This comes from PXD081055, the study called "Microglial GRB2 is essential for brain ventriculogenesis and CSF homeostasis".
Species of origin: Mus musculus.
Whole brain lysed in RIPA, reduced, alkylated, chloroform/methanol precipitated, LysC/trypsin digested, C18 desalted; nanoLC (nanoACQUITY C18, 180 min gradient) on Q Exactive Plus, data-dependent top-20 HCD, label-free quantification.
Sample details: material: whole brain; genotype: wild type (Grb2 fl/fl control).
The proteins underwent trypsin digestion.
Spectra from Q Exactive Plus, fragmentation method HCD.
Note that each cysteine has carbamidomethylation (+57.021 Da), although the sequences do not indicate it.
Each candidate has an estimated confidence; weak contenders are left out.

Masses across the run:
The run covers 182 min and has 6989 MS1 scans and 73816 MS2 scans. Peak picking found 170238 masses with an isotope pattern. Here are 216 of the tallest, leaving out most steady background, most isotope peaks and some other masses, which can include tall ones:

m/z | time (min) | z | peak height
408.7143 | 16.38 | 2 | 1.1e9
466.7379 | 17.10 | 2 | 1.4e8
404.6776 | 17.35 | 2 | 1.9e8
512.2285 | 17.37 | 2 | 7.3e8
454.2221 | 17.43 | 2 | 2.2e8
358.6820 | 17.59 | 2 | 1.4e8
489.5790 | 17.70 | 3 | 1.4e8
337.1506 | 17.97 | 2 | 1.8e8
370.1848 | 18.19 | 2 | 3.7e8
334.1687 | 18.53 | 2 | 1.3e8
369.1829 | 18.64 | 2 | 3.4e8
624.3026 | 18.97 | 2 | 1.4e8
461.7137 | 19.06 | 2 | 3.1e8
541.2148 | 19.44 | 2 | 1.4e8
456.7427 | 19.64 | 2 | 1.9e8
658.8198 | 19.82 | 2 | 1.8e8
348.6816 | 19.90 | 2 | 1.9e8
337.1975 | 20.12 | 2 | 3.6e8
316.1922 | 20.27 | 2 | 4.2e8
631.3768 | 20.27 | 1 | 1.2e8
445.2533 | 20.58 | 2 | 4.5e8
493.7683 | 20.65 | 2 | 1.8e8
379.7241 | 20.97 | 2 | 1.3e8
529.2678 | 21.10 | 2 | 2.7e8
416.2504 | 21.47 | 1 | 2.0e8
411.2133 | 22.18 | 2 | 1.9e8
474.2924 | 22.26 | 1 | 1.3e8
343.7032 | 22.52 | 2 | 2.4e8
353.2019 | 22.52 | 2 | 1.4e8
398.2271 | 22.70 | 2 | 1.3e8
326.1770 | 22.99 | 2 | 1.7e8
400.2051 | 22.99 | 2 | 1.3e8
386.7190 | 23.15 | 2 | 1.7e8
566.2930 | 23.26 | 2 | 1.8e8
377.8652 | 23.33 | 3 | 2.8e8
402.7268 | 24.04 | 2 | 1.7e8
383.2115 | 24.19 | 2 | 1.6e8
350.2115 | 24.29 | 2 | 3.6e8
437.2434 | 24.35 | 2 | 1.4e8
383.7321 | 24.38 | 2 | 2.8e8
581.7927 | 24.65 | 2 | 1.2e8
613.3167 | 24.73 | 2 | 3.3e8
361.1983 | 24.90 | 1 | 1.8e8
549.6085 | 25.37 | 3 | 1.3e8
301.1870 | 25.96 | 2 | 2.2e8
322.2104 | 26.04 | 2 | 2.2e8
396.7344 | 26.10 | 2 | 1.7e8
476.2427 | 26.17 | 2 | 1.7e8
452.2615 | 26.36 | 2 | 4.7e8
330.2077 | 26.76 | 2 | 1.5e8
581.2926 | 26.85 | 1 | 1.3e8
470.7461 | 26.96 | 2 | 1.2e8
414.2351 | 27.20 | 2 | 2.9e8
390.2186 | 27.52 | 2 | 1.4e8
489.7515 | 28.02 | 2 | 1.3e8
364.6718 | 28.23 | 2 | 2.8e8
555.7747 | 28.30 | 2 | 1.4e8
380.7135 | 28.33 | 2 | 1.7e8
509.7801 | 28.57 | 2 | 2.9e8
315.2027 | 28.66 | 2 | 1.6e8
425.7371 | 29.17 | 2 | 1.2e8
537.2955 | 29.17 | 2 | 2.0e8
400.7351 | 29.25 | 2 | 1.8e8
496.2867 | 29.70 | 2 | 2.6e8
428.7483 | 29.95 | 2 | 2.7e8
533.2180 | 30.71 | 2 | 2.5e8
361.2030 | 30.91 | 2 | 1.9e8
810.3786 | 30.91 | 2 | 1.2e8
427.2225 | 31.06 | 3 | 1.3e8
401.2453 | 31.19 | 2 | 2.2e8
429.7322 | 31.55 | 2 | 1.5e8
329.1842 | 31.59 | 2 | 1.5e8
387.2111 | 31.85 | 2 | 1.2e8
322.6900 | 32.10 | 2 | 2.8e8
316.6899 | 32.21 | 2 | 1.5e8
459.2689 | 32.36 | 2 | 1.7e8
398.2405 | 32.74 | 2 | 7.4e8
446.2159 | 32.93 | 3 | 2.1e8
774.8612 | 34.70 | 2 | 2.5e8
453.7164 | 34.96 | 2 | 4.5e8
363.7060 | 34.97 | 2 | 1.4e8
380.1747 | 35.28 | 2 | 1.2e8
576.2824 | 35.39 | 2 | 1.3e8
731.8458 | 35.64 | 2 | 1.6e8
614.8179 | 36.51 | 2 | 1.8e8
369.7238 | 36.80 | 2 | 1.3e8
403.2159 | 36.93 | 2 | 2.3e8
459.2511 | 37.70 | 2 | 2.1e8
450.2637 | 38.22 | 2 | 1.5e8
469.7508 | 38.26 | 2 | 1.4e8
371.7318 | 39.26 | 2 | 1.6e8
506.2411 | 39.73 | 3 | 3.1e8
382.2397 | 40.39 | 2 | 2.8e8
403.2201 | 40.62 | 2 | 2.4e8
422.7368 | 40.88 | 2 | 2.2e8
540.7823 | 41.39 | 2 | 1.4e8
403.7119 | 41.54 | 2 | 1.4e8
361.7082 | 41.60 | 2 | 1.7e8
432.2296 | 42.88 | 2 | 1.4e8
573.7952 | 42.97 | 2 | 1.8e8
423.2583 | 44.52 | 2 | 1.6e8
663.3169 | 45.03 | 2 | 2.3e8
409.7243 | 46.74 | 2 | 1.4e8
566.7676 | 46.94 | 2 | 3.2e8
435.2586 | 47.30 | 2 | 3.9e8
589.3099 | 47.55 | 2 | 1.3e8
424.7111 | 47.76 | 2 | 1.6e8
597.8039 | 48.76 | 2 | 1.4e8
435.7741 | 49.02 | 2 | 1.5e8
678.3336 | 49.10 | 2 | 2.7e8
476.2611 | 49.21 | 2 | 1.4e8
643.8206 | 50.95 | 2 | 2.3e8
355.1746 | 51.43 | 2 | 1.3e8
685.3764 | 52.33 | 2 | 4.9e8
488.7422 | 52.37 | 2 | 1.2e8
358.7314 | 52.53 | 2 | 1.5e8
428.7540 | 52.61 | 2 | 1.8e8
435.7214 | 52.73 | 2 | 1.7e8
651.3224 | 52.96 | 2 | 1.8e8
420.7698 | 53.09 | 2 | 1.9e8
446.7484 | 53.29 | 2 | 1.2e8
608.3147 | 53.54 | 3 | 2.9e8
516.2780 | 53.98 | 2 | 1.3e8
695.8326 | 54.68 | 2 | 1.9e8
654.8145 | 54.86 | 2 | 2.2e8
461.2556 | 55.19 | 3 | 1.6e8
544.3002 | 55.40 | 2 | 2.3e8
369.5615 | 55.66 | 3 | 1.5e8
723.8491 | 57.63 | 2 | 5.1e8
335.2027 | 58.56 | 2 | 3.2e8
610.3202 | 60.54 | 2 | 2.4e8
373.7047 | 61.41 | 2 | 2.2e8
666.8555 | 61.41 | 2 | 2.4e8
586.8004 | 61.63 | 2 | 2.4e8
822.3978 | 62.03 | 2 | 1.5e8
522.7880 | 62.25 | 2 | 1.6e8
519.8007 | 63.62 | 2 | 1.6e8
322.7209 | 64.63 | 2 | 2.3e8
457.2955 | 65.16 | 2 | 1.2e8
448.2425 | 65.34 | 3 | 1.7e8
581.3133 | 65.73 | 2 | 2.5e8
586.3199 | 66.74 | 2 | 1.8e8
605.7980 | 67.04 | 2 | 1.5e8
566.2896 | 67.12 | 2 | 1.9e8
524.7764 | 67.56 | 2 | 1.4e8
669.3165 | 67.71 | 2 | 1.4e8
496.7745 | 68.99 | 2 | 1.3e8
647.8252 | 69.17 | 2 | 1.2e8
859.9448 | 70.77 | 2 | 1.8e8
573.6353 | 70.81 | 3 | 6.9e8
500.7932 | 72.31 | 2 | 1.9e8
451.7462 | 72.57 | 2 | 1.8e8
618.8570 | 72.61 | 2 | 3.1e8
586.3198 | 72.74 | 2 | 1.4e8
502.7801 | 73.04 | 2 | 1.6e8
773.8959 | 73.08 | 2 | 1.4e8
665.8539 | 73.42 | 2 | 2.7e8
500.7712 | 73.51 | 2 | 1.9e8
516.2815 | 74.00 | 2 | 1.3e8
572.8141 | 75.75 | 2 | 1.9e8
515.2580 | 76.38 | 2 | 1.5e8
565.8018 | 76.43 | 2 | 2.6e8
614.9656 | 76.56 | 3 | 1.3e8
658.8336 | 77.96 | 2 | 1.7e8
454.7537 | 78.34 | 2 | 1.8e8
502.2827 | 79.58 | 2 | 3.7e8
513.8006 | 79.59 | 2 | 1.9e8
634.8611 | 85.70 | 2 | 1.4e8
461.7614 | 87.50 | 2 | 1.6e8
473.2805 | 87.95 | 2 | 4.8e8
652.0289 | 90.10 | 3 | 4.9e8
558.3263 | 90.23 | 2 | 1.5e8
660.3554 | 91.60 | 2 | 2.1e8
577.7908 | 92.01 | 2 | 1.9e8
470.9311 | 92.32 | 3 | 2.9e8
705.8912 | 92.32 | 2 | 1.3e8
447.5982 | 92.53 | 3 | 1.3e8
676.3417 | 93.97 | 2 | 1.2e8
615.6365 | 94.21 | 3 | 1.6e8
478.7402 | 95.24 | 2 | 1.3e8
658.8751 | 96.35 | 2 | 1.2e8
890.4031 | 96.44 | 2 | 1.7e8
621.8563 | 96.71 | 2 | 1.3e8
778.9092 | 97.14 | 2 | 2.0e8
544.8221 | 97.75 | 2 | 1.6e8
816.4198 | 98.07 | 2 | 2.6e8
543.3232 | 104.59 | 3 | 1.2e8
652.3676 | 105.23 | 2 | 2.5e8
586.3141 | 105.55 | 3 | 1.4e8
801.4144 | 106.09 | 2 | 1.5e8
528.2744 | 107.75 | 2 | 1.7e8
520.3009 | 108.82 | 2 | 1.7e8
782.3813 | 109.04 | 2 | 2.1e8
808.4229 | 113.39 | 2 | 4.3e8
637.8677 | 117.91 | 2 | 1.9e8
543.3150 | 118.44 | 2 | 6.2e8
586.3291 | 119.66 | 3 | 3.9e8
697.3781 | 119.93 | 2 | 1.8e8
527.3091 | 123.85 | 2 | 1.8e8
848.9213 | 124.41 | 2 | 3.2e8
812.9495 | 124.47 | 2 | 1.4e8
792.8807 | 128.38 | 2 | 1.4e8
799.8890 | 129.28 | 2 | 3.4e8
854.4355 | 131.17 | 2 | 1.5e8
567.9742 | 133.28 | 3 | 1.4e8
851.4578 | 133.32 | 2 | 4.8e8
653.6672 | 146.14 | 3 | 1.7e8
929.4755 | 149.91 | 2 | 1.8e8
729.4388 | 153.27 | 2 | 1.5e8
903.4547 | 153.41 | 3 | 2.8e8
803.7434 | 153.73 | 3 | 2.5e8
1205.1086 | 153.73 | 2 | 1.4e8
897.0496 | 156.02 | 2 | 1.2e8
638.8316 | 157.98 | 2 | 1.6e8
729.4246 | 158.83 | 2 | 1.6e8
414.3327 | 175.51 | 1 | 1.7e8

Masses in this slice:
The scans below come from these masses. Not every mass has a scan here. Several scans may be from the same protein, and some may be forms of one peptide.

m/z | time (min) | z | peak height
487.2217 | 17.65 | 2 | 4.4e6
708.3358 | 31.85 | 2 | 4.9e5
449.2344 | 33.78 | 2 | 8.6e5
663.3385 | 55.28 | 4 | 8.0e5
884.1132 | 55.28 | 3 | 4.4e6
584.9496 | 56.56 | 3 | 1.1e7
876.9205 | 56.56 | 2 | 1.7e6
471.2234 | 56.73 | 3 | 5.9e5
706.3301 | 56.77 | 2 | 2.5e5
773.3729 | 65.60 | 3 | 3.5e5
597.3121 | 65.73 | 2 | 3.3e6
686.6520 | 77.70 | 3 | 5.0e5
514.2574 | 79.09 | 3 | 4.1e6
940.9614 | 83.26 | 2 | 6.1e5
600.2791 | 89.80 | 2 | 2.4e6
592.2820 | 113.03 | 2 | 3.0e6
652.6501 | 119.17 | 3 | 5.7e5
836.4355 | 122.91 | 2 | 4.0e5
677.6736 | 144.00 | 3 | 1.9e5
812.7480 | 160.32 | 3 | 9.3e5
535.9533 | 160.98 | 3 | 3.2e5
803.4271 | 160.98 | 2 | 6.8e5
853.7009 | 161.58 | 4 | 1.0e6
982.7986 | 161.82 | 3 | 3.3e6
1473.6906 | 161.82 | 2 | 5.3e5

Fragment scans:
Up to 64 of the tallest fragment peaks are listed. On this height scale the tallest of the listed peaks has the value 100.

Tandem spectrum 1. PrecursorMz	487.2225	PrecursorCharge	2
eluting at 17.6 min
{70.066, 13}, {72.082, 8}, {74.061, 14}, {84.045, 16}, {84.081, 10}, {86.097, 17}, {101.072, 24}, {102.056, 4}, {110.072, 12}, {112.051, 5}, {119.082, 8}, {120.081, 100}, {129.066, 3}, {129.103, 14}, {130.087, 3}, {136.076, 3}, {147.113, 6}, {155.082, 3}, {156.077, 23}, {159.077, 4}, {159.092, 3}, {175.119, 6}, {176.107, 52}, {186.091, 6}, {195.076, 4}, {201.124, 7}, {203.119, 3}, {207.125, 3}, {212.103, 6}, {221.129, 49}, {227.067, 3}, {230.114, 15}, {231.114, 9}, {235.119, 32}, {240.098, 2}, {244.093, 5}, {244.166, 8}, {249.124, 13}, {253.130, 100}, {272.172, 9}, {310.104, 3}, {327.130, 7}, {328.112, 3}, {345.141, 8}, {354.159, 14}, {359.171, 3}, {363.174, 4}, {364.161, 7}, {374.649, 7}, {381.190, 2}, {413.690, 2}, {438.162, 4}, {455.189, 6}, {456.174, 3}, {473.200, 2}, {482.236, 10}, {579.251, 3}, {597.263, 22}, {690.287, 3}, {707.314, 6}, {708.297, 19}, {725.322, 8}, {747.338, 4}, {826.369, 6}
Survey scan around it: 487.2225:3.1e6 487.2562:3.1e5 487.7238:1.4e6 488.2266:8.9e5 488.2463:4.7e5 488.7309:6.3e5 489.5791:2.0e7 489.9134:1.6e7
Annotated peaks:
- 70.066: Imm-P
- 74.061: Imm-T
- 84.045: Imm-Q-NH3
- 101.072: Imm-Q
- 110.072: Imm-H
- 120.081: Imm-F
- 156.077: y1
- 212.103: int TQ-H2O
- 221.129: a2
- 230.114: int TQ
- 231.114: b2-H2O
- 235.119: y2-H2O
- 244.093: int QD
- 249.124: b2
- 253.130: y2
- 327.130: int TQD-H2O
- 345.141: int TQD
- 354.159: y6-H2O²⁺
- 359.171: b3-H2O
- 364.161: y3-NH3
- 381.190: y3
- 413.690: y7²⁺
- 473.200: int QDTQ
- 482.236: y4
- 579.251: y5-H2O
- 597.263: y5
- 707.314: y6-H2O
- 708.297: y6-NH3
- 725.322: y6
- 826.369: y7
Plausible peptides:
1. FTQDTQPH	very strong

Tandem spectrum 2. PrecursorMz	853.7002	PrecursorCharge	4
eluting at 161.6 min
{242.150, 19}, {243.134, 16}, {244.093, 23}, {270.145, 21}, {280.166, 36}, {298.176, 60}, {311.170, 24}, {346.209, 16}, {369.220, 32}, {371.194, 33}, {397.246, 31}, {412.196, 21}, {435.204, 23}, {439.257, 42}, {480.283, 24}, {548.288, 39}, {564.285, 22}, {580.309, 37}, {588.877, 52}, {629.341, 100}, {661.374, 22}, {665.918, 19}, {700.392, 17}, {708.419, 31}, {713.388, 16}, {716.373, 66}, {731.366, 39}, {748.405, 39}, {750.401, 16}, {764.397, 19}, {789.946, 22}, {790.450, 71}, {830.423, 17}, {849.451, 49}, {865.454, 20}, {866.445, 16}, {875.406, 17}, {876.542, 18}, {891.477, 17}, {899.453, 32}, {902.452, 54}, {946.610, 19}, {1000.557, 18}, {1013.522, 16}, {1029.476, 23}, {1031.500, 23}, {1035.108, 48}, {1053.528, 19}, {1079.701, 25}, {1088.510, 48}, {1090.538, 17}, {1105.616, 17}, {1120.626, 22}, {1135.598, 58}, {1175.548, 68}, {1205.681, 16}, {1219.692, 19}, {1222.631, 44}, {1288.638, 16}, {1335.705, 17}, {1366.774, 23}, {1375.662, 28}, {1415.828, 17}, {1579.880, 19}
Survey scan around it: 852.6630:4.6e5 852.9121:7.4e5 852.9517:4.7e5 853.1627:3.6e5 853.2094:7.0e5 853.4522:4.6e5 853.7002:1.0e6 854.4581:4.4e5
Annotated peaks:
- 270.145: int PTA
- 298.176: b3-H2O
- 311.170: int PNV
- 346.209: y3
- 397.246: b4-H2O
- 412.196: int PWQ
- 439.257: int PIID
- 480.283: int PLPTA
- 580.309: int PTAPNV
- 629.341: y5
- 716.373: y6
- 731.366: int PIIDYE
- 875.406: y15-NH3²⁺
- 902.452: y7
- 1031.500: y8
- 1088.510: y9
- 1105.616: b11
- 1175.548: y10
- 1288.638: y11
- 1375.662: y12
Plausible peptides:
1. ITTVPLPTAPNVPIIDYEVSISGEWSPWQAK at M+3	moderate
2. ITTVPLPTAPN(+0.98)VPIIDYEVSISGEWSPWQAK at M+2	very weak

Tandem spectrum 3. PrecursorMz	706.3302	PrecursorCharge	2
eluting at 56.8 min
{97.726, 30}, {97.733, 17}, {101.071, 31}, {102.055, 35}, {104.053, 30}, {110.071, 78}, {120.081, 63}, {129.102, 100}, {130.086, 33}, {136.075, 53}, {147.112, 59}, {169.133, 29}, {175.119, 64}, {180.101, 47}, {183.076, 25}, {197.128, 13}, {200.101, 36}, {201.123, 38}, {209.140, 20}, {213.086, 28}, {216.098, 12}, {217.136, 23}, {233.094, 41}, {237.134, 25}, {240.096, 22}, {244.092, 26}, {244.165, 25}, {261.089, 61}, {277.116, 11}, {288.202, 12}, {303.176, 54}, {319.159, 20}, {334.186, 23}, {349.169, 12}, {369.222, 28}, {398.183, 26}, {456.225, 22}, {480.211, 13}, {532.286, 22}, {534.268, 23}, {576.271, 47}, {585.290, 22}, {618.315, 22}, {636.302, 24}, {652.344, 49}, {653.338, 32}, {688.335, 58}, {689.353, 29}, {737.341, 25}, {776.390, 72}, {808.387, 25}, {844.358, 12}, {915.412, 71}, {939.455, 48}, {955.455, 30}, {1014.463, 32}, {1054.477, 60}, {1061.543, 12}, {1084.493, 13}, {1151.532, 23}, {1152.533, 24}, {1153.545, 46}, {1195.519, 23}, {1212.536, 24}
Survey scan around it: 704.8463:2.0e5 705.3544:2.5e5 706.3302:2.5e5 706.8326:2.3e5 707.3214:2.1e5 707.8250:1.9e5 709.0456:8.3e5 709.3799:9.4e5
Annotated peaks:
- 102.055: Imm-E
- 104.053: Imm-M
- 110.071: Imm-H
- 120.081: Imm-F
- 129.102: y1-H2O
- 130.086: y1-NH3
- 136.075: Imm-Y
- 147.112: y1
- 197.128: b2-CH4SO
- 334.186: b3-CH4SO
- 398.183: b3
- 576.271: y9²⁺
- 915.412: y7
- 1014.463: y8
- 1151.532: y9
- 1152.533: y9 iso1
Plausible peptides:
1. LM(+15.99)HVAYEEFEK	very strong

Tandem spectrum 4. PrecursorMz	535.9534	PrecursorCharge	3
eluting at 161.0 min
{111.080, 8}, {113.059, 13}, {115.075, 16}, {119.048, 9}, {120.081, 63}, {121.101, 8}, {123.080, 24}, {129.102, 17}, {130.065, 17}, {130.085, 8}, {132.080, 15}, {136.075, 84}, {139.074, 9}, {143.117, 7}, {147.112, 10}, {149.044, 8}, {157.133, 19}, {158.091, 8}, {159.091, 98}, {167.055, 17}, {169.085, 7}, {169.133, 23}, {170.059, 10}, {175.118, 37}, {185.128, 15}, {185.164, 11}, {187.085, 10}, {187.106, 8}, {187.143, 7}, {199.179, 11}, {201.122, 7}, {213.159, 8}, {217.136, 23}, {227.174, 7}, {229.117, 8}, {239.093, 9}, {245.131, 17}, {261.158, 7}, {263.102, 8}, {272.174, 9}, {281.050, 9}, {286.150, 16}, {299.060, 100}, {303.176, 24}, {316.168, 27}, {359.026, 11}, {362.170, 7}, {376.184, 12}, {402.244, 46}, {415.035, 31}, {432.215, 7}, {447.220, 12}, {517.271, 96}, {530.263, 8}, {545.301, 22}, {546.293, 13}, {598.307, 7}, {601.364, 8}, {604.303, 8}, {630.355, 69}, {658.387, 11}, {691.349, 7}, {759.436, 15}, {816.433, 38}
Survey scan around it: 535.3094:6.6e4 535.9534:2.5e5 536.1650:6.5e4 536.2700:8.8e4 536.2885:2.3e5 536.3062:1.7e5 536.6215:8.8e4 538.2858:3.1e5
Annotated peaks:
- 120.081: Imm-F
- 157.133: int AL-CO
- 158.091: y1-NH3
- 159.091: Imm-W
- 175.118: y1
- 185.128: int AL
- 201.122: int ID-CO
- 217.136: a2
- 229.117: int ID
- 245.131: b2
- 261.158: int LF
- 263.102: int FD
- 286.150: y2-NH3
- 303.176: y2
- 316.168: b3
- 362.170: int FDV
- 376.184: int LFD
- 402.244: y3
- 447.220: int ALFD
- 517.271: y4
- 630.355: y5
- 691.349: b6
- 816.433: y6
Plausible peptides:
1. IMALFDVWIDVQR	very strong

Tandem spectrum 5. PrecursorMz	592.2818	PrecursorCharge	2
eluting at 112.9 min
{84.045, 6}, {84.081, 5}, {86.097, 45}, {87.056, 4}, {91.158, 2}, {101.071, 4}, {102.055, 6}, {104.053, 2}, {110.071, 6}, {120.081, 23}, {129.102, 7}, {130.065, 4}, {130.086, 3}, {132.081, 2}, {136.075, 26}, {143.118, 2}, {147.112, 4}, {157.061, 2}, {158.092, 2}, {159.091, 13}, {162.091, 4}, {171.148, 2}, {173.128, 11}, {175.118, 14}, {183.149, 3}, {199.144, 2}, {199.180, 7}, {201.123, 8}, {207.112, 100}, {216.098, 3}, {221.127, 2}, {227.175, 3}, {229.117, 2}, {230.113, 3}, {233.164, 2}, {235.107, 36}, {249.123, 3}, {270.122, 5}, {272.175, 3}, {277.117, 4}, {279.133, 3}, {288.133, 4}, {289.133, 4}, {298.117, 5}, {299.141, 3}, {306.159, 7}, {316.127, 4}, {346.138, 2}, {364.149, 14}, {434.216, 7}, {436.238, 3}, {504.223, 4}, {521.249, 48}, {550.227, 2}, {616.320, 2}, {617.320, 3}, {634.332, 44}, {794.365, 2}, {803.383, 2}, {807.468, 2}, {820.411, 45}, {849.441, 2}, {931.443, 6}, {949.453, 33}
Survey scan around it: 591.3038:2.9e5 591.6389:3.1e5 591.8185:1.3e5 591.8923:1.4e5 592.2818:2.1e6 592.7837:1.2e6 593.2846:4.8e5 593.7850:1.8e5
Annotated peaks:
- 84.045: Imm-E-H2O
- 86.097: Imm-L/I
- 101.071: Imm-Q
- 102.055: Imm-E
- 104.053: Imm-M
- 120.081: Imm-F
- 158.092: y1-NH3
- 159.091: Imm-W
- 173.128: int LS-CO
- 175.118: y1
- 201.123: int LS
- 207.112: a2
- 216.098: int SQ
- 235.107: b2
- 249.123: int FE-CO
- 277.117: int FE
- 288.133: int EW-CO
- 289.133: y2-NH3
- 298.117: int EW-H2O
- 306.159: y2
- 316.127: int EW
- 346.138: b3-H2O
- 364.149: b3
- 434.216: y3
- 504.223: y4-NH3
- 521.249: y4
- 550.227: b4
- 616.320: y5-H2O
- 634.332: y5
- 803.383: y6-NH3
- 820.411: y6
- 931.443: y7-H2O
- 949.453: y7
Plausible peptides:
1. SFEWLSQMR	very strong

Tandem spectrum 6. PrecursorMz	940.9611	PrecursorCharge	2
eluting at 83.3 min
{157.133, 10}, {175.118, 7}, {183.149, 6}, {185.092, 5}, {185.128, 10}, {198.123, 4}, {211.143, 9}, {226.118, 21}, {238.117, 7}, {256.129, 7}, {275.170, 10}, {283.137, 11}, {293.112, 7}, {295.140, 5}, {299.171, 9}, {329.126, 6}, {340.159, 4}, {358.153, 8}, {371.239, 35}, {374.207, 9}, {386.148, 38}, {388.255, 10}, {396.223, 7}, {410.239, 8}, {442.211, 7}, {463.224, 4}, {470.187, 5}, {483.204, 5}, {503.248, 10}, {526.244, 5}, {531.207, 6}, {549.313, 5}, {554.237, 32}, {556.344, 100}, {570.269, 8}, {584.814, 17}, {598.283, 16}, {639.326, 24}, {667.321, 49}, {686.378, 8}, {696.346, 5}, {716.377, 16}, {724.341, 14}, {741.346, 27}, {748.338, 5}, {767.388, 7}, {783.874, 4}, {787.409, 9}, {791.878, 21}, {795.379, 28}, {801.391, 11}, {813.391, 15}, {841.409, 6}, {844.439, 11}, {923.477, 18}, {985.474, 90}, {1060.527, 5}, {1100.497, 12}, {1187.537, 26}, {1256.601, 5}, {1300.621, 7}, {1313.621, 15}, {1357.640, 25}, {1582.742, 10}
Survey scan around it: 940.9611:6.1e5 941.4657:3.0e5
Annotated peaks:
- 157.133: a2
- 175.118: y1
- 185.128: b2
- 283.137: int PQG
- 299.171: b3
- 340.159: int NPQ
- 371.239: y3
- 396.223: b4
- 598.283: int PQGLSD
- 791.878: y15²⁺
- 801.391: y7
- 985.474: y9
- 1100.497: y10
- 1187.537: y11
- 1300.621: y12
- 1357.640: y13
- 1582.742: y15
Plausible peptides:
1. AINPQGLSDPSPMSDPVR	very strong

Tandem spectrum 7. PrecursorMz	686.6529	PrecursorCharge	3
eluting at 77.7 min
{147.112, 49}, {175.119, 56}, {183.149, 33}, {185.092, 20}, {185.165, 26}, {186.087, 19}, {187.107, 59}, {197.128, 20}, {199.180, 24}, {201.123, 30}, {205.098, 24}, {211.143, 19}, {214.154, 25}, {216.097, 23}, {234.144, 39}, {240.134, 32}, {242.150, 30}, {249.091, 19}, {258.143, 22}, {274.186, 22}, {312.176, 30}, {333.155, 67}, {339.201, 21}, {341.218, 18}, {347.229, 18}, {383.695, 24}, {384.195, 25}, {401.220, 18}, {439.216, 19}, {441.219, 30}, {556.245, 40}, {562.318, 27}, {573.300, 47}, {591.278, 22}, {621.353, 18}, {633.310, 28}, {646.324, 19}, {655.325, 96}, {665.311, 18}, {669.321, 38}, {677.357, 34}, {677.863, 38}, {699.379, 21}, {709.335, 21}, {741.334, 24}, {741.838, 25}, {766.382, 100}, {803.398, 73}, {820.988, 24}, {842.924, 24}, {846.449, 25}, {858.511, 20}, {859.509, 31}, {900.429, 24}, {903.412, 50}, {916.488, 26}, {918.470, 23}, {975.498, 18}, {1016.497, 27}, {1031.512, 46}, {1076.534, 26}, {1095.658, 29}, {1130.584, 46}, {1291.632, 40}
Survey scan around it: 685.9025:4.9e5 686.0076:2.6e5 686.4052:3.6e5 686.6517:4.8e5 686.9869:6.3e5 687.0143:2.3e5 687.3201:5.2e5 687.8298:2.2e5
Annotated peaks:
- 147.112: y1
- 205.098: b2
- 234.144: y2
- 333.155: b3
- 347.229: y3
- 562.318: y5
- 669.321: y11²⁺
- 699.379: y6
- 709.335: y13-CH4SO²⁺
- 741.334: y13²⁺
- 741.838: y13²⁺ iso1
- 846.449: y7
- 975.498: y8
- 1076.534: y9
Plausible peptides:
1. FGQMLGSNM(+15.99)TEFHSQISK	strong
Likely interfering peptide: GSLDYRPLTTADPIDEHR (3+, m/z 686.01): y1 175.119, b3 258.143, y2 312.176, y3 441.219, y4 556.245, y6 766.382

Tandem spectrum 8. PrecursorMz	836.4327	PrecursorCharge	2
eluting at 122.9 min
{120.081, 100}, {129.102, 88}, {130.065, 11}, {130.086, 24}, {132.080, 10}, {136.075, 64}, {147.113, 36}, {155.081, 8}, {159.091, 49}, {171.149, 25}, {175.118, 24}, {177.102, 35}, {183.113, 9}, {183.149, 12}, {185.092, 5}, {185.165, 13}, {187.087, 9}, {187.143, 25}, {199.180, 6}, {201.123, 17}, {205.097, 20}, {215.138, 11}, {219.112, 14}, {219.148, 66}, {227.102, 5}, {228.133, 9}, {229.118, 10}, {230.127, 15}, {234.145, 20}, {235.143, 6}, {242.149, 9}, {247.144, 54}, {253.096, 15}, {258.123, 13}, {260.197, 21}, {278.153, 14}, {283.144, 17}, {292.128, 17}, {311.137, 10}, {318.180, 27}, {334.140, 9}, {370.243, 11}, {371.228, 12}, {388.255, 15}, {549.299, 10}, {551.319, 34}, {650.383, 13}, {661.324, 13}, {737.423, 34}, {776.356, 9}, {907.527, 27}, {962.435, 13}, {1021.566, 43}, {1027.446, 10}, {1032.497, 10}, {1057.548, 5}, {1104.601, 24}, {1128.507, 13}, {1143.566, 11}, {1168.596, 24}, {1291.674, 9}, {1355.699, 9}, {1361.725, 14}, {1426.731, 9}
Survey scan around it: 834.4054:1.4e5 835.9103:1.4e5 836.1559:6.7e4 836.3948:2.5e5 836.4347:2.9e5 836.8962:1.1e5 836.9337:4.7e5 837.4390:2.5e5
Annotated peaks:
- 120.081: Imm-F
- 129.102: y1-H2O
- 130.086: y1-NH3
- 136.075: Imm-Y
- 147.113: y1
- 159.091: Imm-W
- 183.113: int LS-H2O
- 201.123: int LS
- 219.148: a2
- 230.127: int AW-CO
- 242.149: int QI
- 247.144: b2
- 258.123: int AW
- 260.197: y2
- 292.128: int YQ
- 318.180: b3
- 370.243: y3-H2O
- 371.228: y3-NH3
- 388.255: y3
- 551.319: y4
- 650.383: y5
- 737.423: y6
- 907.527: y8
- 1021.566: y9
- 1057.548: b10-CH4SO
- 1104.601: y10-CH4SO
- 1168.596: y10
- 1361.725: y12-CH4SO
Plausible peptides:
1. FVAWM(+15.99)NGLSVYQIK	very strong

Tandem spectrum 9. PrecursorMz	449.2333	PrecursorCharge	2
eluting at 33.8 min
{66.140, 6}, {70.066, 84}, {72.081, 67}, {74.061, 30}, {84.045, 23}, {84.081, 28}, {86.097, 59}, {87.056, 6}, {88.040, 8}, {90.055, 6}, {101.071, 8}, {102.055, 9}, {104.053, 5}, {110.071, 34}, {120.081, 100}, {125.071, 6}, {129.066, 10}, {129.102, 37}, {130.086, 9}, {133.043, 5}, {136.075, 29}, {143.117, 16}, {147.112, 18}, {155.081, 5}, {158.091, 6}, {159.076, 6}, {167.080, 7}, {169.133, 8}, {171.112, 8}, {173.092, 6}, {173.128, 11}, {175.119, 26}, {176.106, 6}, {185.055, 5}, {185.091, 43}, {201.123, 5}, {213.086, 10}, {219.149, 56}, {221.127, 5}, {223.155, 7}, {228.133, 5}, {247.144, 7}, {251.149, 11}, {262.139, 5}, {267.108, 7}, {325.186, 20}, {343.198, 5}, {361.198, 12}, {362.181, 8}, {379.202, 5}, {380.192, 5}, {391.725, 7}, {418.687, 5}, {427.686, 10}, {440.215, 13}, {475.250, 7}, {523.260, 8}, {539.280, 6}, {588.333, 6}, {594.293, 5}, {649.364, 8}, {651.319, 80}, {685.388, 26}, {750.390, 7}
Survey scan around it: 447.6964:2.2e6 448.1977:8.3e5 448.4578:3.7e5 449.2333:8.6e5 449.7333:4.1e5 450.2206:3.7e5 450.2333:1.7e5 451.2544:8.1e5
Annotated peaks:
- 72.081: Imm-V
- 87.056: Imm-N
- 120.081: Imm-F
- 136.075: Imm-Y
- 158.091: y1-NH3
- 175.119: y1
- 219.149: a2
- 228.133: int VGA
- 247.144: b2
- 262.139: y4²⁺
- 523.260: y4
- 594.293: y5
- 651.319: y6
- 750.390: y7
Plausible peptides:
1. FVGAANYR	very strong

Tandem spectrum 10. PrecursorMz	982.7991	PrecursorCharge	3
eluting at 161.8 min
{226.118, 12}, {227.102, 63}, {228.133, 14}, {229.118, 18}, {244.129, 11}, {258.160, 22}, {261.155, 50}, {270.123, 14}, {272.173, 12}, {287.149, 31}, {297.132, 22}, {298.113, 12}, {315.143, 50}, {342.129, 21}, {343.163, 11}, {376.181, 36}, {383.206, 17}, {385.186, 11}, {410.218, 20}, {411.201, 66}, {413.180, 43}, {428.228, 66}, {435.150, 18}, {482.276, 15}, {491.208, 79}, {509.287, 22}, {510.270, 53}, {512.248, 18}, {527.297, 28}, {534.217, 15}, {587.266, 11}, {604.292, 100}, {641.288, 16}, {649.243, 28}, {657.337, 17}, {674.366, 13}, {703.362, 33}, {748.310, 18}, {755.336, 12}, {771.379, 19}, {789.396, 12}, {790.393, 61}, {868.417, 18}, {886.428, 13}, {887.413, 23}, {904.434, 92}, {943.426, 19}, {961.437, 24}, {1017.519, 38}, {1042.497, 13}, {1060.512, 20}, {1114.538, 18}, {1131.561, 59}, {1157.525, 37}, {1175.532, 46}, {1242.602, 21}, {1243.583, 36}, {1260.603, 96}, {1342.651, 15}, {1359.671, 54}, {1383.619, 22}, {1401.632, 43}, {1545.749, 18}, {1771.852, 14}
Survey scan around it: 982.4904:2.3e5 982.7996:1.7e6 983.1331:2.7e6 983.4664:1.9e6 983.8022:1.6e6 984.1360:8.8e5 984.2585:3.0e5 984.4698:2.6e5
Annotated peaks:
- 227.102: int PE
- 228.133: int NL
- 229.118: int VE
- 244.129: y2-NH3
- 261.155: y2
- 287.149: a2
- 297.132: b2-H2O
- 315.143: b2
- 342.129: int DPE
- 343.163: int VEN
- 376.181: y3
- 410.218: b3-H2O
- 411.201: b3-NH3
- 413.180: int PEW
- 428.228: b3
- 435.150: int FDGD
- 491.208: y4
- 509.287: b4-H2O
- 510.270: b4-NH3
- 512.248: int PEWV
- 527.297: b4
- 587.266: y5-NH3
- 604.292: y5
- 641.288: int PEWVE
- 657.337: b5-NH3
- 674.366: b5
- 703.362: y6
- 755.336: int PEWVEN
- 771.379: b6-H2O
- 789.396: b6
- 790.393: y7
- 886.428: y15²⁺
- 887.413: y8-NH3
- 904.434: y8
- 943.426: b8-H2O
- 961.437: b8
- 1017.519: y9
- 1042.497: b9-H2O
- 1060.512: b9
- 1114.538: y10-NH3
- 1131.561: y10
- 1157.525: b10-H2O
- 1175.532: b10
- 1242.602: y11-H2O
- 1243.583: y11-NH3
- 1260.603: y11
- 1342.651: y12-NH3
- 1359.671: y12
- 1383.619: b12-H2O
- 1401.632: b12
- 1545.749: y13
- 1771.852: y15
Plausible peptides:
1. QWIVFDGDVDPEWVENLNSVLDDNK	very strong

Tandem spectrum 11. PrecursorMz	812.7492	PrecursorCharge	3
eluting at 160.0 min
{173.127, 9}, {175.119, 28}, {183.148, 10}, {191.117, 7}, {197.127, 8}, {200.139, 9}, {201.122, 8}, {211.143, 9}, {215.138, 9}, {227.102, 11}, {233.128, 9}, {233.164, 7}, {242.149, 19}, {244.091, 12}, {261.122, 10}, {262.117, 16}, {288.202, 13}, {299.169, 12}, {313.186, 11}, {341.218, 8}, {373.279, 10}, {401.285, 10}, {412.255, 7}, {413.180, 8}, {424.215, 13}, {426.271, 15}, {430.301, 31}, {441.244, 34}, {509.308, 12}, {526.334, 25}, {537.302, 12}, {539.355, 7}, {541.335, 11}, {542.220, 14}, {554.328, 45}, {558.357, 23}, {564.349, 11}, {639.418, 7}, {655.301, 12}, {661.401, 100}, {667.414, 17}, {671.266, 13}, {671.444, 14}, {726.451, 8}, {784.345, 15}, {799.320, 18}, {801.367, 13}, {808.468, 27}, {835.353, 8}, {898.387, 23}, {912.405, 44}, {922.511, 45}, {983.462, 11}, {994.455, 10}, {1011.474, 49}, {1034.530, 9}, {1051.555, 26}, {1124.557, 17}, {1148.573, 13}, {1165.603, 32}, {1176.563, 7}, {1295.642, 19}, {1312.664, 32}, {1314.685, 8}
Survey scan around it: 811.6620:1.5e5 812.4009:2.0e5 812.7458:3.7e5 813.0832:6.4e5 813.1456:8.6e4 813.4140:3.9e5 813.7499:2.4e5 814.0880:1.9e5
Annotated peaks:
- 175.119: y1
- 183.148: a2
- 211.143: b2
- 227.102: int PE
- 233.128: int PY-CO
- 244.091: int NE
- 261.122: int PY
- 262.117: int FN
- 288.202: y2
- 341.218: int QVI
- 401.285: y3
- 413.180: int PEW
- 542.220: int PEWE
- 564.349: y4
- 655.301: b5
- 661.401: y5
- 671.266: int PEWEE
- 784.345: b6
- 799.320: int PEWEEQ
- 808.468: y6
- 912.405: b7
- 922.511: y7
- 994.455: b8-NH3
- 1011.474: b8
- 1034.530: y8-NH3
- 1051.555: y8
- 1124.557: b9
- 1148.573: y9-NH3
- 1165.603: y9
- 1295.642: y10-NH3
- 1312.664: y10
Plausible peptides:
1. LPEWEEQVIFNENFPYLLR	very strong

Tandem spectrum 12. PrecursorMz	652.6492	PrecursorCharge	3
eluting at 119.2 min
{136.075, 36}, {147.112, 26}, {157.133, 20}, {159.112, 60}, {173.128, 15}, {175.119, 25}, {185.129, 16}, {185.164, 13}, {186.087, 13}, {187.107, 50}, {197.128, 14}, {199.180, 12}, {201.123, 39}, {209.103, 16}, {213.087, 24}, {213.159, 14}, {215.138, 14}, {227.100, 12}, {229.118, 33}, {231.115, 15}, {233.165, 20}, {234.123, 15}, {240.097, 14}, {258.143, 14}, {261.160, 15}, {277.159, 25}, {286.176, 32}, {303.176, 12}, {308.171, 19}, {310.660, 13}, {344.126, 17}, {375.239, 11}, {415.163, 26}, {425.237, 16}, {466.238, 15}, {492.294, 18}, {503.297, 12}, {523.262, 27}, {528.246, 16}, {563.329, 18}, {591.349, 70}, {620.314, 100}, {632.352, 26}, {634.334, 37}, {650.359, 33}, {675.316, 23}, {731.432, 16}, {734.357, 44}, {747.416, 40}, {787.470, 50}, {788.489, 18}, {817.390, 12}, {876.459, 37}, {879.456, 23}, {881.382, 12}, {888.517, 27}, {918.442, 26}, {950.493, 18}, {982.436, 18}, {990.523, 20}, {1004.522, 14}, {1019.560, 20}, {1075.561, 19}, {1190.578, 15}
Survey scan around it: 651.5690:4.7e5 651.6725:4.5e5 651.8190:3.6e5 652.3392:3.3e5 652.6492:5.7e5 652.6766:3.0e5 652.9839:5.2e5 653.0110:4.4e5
Annotated peaks:
- 136.075: Imm-Y
- 159.112: a2
- 175.119: y1
- 187.107: b2
- 303.176: y3
- 310.660: y6²⁺
- 344.126: int PDM
- 415.163: int PDMA
- 466.238: y4
- 523.262: y5
- 528.246: int PDMAI
- 620.314: y6
- 675.316: int PDMAIF
- 734.357: y7
- 817.390: y8-CH4SO
- 918.442: y9-CH4SO
- 982.436: y9
Plausible peptides:
1. VSPDMAIFITM(+15.99)NPGYAGR	very strong

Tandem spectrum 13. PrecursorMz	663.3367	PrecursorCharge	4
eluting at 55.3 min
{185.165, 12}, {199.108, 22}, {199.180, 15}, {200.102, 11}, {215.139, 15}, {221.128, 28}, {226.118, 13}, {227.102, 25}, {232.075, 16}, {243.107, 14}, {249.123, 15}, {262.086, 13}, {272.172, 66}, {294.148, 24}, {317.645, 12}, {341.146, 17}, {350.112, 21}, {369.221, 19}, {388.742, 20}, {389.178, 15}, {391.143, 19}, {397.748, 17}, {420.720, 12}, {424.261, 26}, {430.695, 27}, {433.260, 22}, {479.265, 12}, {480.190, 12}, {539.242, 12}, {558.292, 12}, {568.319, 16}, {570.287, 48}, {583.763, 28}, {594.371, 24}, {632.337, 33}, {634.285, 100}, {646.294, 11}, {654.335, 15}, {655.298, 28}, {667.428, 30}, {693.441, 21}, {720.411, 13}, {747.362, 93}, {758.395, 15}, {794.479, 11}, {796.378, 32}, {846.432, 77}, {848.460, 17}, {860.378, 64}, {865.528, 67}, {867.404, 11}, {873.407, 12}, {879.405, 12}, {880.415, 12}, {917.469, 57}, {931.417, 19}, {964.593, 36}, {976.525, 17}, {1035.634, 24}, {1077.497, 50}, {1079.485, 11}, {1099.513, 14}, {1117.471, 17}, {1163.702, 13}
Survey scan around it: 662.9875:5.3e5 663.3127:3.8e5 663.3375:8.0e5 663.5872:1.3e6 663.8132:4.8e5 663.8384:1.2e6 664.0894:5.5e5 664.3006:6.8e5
Annotated peaks:
- 185.165: a2
- 294.148: y2
- 317.645: y5²⁺
- 341.146: int PQD
- 388.742: b7-H2O²⁺
- 397.748: b7²⁺
- 424.261: b8-H2O²⁺
- 430.695: y7²⁺
- 433.260: b8²⁺
- 570.287: y5-CH4SO
- 594.371: b5
- 634.285: y5
- 693.441: b6
- 794.479: b7
- 796.378: y7-CH4SO
- 860.378: y7
- 865.528: b8
- 931.417: y8
- 964.593: b9
- 1035.634: b10
- 1117.471: y10
- 1163.702: b11
Plausible peptides:
1. VLRPQVTAVAQQNQGEAPEPQDM(+15.99)K	very strong

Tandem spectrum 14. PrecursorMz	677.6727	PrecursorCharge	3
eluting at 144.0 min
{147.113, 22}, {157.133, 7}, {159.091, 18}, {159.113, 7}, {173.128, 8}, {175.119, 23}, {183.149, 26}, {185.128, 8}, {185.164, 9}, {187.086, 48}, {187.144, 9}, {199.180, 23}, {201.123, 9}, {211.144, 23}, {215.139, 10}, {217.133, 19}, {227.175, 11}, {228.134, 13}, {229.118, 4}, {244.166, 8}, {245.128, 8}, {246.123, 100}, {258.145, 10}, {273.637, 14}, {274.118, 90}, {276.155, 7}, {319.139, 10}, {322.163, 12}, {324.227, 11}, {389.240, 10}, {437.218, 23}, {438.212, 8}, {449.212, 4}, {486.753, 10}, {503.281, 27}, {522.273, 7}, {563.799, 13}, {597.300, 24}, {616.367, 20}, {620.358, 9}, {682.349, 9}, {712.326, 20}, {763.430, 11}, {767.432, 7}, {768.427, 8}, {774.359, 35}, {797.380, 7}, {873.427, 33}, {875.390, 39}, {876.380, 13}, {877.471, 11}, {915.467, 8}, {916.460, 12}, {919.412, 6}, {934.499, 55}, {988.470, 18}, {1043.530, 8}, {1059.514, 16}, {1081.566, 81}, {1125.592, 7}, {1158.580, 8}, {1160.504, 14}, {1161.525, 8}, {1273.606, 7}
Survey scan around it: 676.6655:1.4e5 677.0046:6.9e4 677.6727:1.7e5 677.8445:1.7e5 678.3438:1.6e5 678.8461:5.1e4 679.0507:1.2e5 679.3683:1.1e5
Annotated peaks:
- 175.119: y1
- 245.128: y2-NH3
- 273.637: b5²⁺
- 322.163: b6²⁺
- 437.218: b8²⁺
- 449.212: b4
- 486.753: b9²⁺
- 522.273: b10²⁺
- 597.300: y5
- 712.326: y6
- 774.359: b7
- 873.427: b8
- 875.390: y7
- 988.470: y8
- 1043.530: b10
- 1059.514: y9
- 1158.580: y10
Plausible peptides:
1. HVDPPPMVVALYDYTASR	very strong
Likely interfering peptide: SWFGNFINLEK (2+, m/z 677.84): y1 147.113, b2 274.118, y2 276.155, y3 389.240, y4 503.281, y5 616.367, y6 763.430, y8 934.499, y9 1081.566

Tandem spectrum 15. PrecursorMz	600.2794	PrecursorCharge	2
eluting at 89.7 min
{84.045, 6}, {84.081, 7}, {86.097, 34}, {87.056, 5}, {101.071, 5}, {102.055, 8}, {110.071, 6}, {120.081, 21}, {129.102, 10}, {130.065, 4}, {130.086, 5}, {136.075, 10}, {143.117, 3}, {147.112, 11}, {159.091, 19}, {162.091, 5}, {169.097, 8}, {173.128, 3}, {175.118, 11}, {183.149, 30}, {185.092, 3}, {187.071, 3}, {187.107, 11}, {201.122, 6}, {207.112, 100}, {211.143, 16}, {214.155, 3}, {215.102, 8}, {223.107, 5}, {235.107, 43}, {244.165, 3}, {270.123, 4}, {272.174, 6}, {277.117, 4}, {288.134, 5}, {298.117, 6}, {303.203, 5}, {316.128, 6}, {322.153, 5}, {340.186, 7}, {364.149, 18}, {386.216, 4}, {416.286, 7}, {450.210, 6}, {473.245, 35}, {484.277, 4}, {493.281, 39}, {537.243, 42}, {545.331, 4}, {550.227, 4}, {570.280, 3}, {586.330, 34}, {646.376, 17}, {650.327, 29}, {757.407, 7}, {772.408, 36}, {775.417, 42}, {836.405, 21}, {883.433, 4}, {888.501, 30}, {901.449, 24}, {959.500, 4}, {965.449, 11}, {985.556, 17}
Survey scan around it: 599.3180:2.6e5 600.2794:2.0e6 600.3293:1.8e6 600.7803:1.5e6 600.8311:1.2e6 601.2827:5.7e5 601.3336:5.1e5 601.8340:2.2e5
Against scan 5, the neutral mass is about 16.00 Da heavier. Recurring here: scan 5's b2, b3, b4 and y1. Shifted by that mass: that scan's y2 to 322.153, y3 to 450.210, y4 to 537.243, y5 to 650.327, y6 to 836.405.
Annotated peaks:
- 84.045: Imm-E-H2O
- 86.097: Imm-L/I
- 101.071: Imm-Q
- 102.055: Imm-E
- 120.081: Imm-F
- 159.091: Imm-W
- 173.128: int LS-CO
- 175.118: y1
- 201.122: int LS
- 207.112: a2
- 235.107: b2
- 277.117: int FE
- 288.134: int EW-CO
- 298.117: int EW-H2O
- 316.128: int EW
- 322.153: y2
- 364.149: b3
- 386.216: y3-CH4SO
- 450.210: y3
- 473.245: y4-CH4SO
- 537.243: y4
- 550.227: b4
- 586.330: y5-CH4SO
- 650.327: y5
- 772.408: y6-CH4SO
- 836.405: y6
- 901.449: y7-CH4SO
- 965.449: y7
Plausible peptides:
1. SFEWLSQM(+15.99)R	very strong
Likely interfering peptide: VDPLETELGVK (2+, m/z 600.33): y1 147.112, b2 215.102, y3 303.203, y4 416.286, y5 545.331, y6 646.376, y7 775.417, y8 888.501, y9 985.556

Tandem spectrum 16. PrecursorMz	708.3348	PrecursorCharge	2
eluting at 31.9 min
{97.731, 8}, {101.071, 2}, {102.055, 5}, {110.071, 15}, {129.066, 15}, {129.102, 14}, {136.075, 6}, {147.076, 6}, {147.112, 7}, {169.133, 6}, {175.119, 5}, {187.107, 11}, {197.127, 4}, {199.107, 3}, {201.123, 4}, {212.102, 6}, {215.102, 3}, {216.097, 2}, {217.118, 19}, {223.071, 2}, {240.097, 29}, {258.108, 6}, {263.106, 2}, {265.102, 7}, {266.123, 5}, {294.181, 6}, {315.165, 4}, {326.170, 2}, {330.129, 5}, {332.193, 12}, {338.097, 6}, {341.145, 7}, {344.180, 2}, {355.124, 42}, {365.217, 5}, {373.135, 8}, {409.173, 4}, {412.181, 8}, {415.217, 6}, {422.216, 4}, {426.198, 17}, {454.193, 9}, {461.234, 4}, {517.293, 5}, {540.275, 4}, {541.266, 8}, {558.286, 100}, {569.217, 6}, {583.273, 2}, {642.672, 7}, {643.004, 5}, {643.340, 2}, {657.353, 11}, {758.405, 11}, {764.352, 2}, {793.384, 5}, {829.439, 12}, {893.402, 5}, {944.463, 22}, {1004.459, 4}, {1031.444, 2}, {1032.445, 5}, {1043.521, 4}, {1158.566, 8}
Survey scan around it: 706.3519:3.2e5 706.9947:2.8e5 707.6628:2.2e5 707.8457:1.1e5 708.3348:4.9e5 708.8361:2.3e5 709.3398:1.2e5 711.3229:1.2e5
Annotated peaks:
- 101.071: Imm-Q
- 102.055: a1
- 129.102: y1-H2O
- 147.112: y1
- 169.133: int VP-CO
- 187.107: int DV-CO
- 197.127: int VP
- 201.123: y2-NH3
- 215.102: int DV
- 240.097: b2-H2O
- 258.108: b2
- 315.165: y3-NH3
- 326.170: int VPE
- 330.129: int DVD
- 332.193: y3
- 341.145: int PEN
- 355.124: b3-H2O
- 373.135: b3
- 412.181: int PENA
- 415.217: y8²⁺
- 454.193: b4-H2O
- 461.234: y4
- 540.275: y5-H2O
- 541.266: y5-NH3
- 558.286: y5
- 569.217: b5-H2O
- 657.353: y6
- 758.405: y7
- 829.439: y8
- 944.463: y9
- 1043.521: y10
- 1158.566: y11
Plausible peptides:
1. EQDVDATVPENAK	very strong

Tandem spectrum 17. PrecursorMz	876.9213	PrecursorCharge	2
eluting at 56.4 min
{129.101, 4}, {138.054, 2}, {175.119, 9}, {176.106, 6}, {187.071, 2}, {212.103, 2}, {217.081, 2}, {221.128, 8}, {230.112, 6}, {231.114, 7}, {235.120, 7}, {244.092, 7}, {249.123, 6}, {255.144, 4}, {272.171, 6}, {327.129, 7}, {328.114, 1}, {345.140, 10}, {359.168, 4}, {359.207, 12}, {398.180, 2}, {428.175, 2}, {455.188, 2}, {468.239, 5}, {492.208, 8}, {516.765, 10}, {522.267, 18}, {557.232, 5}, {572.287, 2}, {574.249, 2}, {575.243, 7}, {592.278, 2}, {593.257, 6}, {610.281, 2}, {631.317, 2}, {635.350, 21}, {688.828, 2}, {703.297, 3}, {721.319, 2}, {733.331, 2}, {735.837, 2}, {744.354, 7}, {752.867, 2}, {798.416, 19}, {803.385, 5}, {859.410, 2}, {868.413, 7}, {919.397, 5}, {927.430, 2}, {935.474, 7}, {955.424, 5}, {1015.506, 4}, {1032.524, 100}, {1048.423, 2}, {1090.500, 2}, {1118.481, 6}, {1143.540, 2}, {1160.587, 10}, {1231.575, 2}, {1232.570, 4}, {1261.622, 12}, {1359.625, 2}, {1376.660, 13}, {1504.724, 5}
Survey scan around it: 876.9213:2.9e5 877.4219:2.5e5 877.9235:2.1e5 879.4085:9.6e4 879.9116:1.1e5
Relative to scan 1, this peptide measures about 779.40 Da heavier. Recurring here: scan 1's b2. Shifted by that mass: that scan's y1 to 935.474 (y7 here), y2 to 1032.524 (y8 here), y3 to 1160.587 (y9 here), y4 to 1261.622 (y10 here), y5 to 1376.660 (y11 here).
Annotated peaks:
- 175.119: y1
- 212.103: int TQ-H2O
- 217.081: int DT
- 221.128: a2
- 230.112: int TQ
- 231.114: b2-H2O
- 235.120: int PH
- 244.092: int QD
- 249.123: b2
- 255.144: y2-NH3
- 272.171: y2
- 327.129: int TQD-H2O
- 345.140: int TQD
- 359.168: b3-H2O
- 359.207: y3
- 398.180: int PHY
- 468.239: y7²⁺
- 492.208: b4
- 516.765: y8²⁺
- 522.267: y4
- 572.287: y9-NH3²⁺
- 575.243: b5-H2O
- 593.257: b5
- 631.317: y10²⁺
- 635.350: y5
- 688.828: y11²⁺
- 703.297: b6-H2O
- 721.319: b6
- 744.354: y12-NH3²⁺
- 752.867: y12²⁺
- 798.416: y6
- 803.385: y13²⁺
- 868.413: parent-NH3²⁺
- 927.430: a8
- 935.474: y7
- 955.424: b8
- 1015.506: y8-NH3
- 1032.524: y8
- 1090.500: a9
- 1118.481: b9
- 1160.587: y9
- 1231.575: b10
- 1261.622: y10
- 1359.625: y11-NH3
- 1376.660: y11
- 1504.724: y12
Plausible peptides:
1. FTQDTQPHYIYSPR	very strong

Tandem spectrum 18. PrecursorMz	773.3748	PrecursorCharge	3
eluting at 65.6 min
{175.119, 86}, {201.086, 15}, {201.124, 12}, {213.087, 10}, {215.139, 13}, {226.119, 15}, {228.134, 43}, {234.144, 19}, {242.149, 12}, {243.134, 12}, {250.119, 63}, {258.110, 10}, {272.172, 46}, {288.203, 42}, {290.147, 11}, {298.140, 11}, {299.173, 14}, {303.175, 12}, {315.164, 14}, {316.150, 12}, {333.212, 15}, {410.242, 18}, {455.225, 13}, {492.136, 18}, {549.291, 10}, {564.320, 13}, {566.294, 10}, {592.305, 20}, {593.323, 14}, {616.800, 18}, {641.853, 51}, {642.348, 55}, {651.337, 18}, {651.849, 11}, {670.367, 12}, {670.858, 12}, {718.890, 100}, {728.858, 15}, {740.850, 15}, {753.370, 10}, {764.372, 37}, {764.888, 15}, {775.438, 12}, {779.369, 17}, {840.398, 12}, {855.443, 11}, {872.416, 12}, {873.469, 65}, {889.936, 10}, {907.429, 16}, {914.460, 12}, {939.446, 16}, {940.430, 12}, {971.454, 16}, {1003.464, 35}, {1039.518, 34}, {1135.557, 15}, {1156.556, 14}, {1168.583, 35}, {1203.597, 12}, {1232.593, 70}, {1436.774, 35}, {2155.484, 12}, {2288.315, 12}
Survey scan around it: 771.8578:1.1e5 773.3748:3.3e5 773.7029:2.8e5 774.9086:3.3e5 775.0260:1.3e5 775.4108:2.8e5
Annotated peaks:
- 234.144: y2
- 250.119: a2
- 298.140: int VTD-H2O
- 316.150: int VTD
- 333.212: y3
- 410.242: int PPSK
- 492.136: int DM(+15.99)ND
- 549.291: y5
- 593.323: y11²⁺
- 641.853: y12²⁺
- 642.348: y12²⁺ iso1
- 670.367: y13²⁺
- 718.890: y14²⁺
- 775.438: y15²⁺
- 873.469: y8
- 1436.774: y14
Plausible peptides:
1. NYDM(+15.99)NDLPGPPSKPQVTDVSK	strong

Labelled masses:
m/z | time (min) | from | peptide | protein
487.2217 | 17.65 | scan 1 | FTQDTQPH | Dync1h1
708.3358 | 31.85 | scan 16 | EQDVDATVPENAK | Ahi1
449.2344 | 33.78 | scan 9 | FVGAANYR | Ahi1
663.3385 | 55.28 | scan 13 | VLRPQVTAVAQQNQGEAPEPQDM(+15.99)K | Dync1h1
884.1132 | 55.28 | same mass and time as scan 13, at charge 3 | VLRPQVTAVAQQNQGEAPEPQDM(+15.99)K | Dync1h1
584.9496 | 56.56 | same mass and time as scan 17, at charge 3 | FTQDTQPHYIYSPR | Dync1h1
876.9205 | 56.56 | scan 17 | FTQDTQPHYIYSPR | Dync1h1
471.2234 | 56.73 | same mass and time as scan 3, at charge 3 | LM(+15.99)HVAYEEFEK | Dync1h1
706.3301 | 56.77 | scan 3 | LM(+15.99)HVAYEEFEK | Dync1h1
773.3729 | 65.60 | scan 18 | NYDM(+15.99)NDLPGPPSKPQVTDVSK | Robo2
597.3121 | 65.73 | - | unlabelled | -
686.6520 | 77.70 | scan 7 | FGQMLGSNM(+15.99)TEFHSQISK | Dync1h1
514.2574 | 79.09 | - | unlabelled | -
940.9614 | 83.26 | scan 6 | AINPQGLSDPSPMSDPVR | Robo2
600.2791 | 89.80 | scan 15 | SFEWLSQM(+15.99)R | Dync1h1
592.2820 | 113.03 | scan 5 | SFEWLSQMR | Dync1h1
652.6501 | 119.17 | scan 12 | VSPDMAIFITM(+15.99)NPGYAGR | Dync1h1
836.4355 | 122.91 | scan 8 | FVAWM(+15.99)NGLSVYQIK | Dync1h1
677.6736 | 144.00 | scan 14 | HVDPPPMVVALYDYTASR | Ahi1
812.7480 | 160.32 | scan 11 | LPEWEEQVIFNENFPYLLR | Ahi1
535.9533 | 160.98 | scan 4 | IMALFDVWIDVQR | Dync1h1
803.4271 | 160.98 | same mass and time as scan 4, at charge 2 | IMALFDVWIDVQR | Dync1h1
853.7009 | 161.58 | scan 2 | ITTVPLPTAPNVPIIDYEVSISGEWSPWQAK at M+3 (uncertain) | Dync1h1
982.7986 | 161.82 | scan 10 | QWIVFDGDVDPEWVENLNSVLDDNK | Dync1h1
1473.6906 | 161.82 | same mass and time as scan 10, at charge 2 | QWIVFDGDVDPEWVENLNSVLDDNK | Dync1h1

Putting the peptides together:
- Scans 1, 2, 3, 4, 5, 7, 8, 10, 12, 13, 15 and 17: 11 peptides of Cytoplasmic dynein 1 heavy chain 1 (Dync1h1, Q9JHU4). These scans cover residues 399-409, 481-504, 1129-1146, 1528-1540, 1833-1841, 2006-2023, 2297-2321, 2519-2549, 2782-2795 and 2947-2960 of its 4644 residues.
- Scans 6 and 18: 2 peptides of Roundabout homolog 2 (Robo2, Q7TPD3). These scans cover residues 519-539 and 601-618 of its 1470 residues.
- Scans 9, 11, 14 and 16: 4 peptides of Jouberin (Ahi1, Q8K3E5). These scans cover residues 136-148, 267-285, 687-694 and 900-917 of its 1047 residues.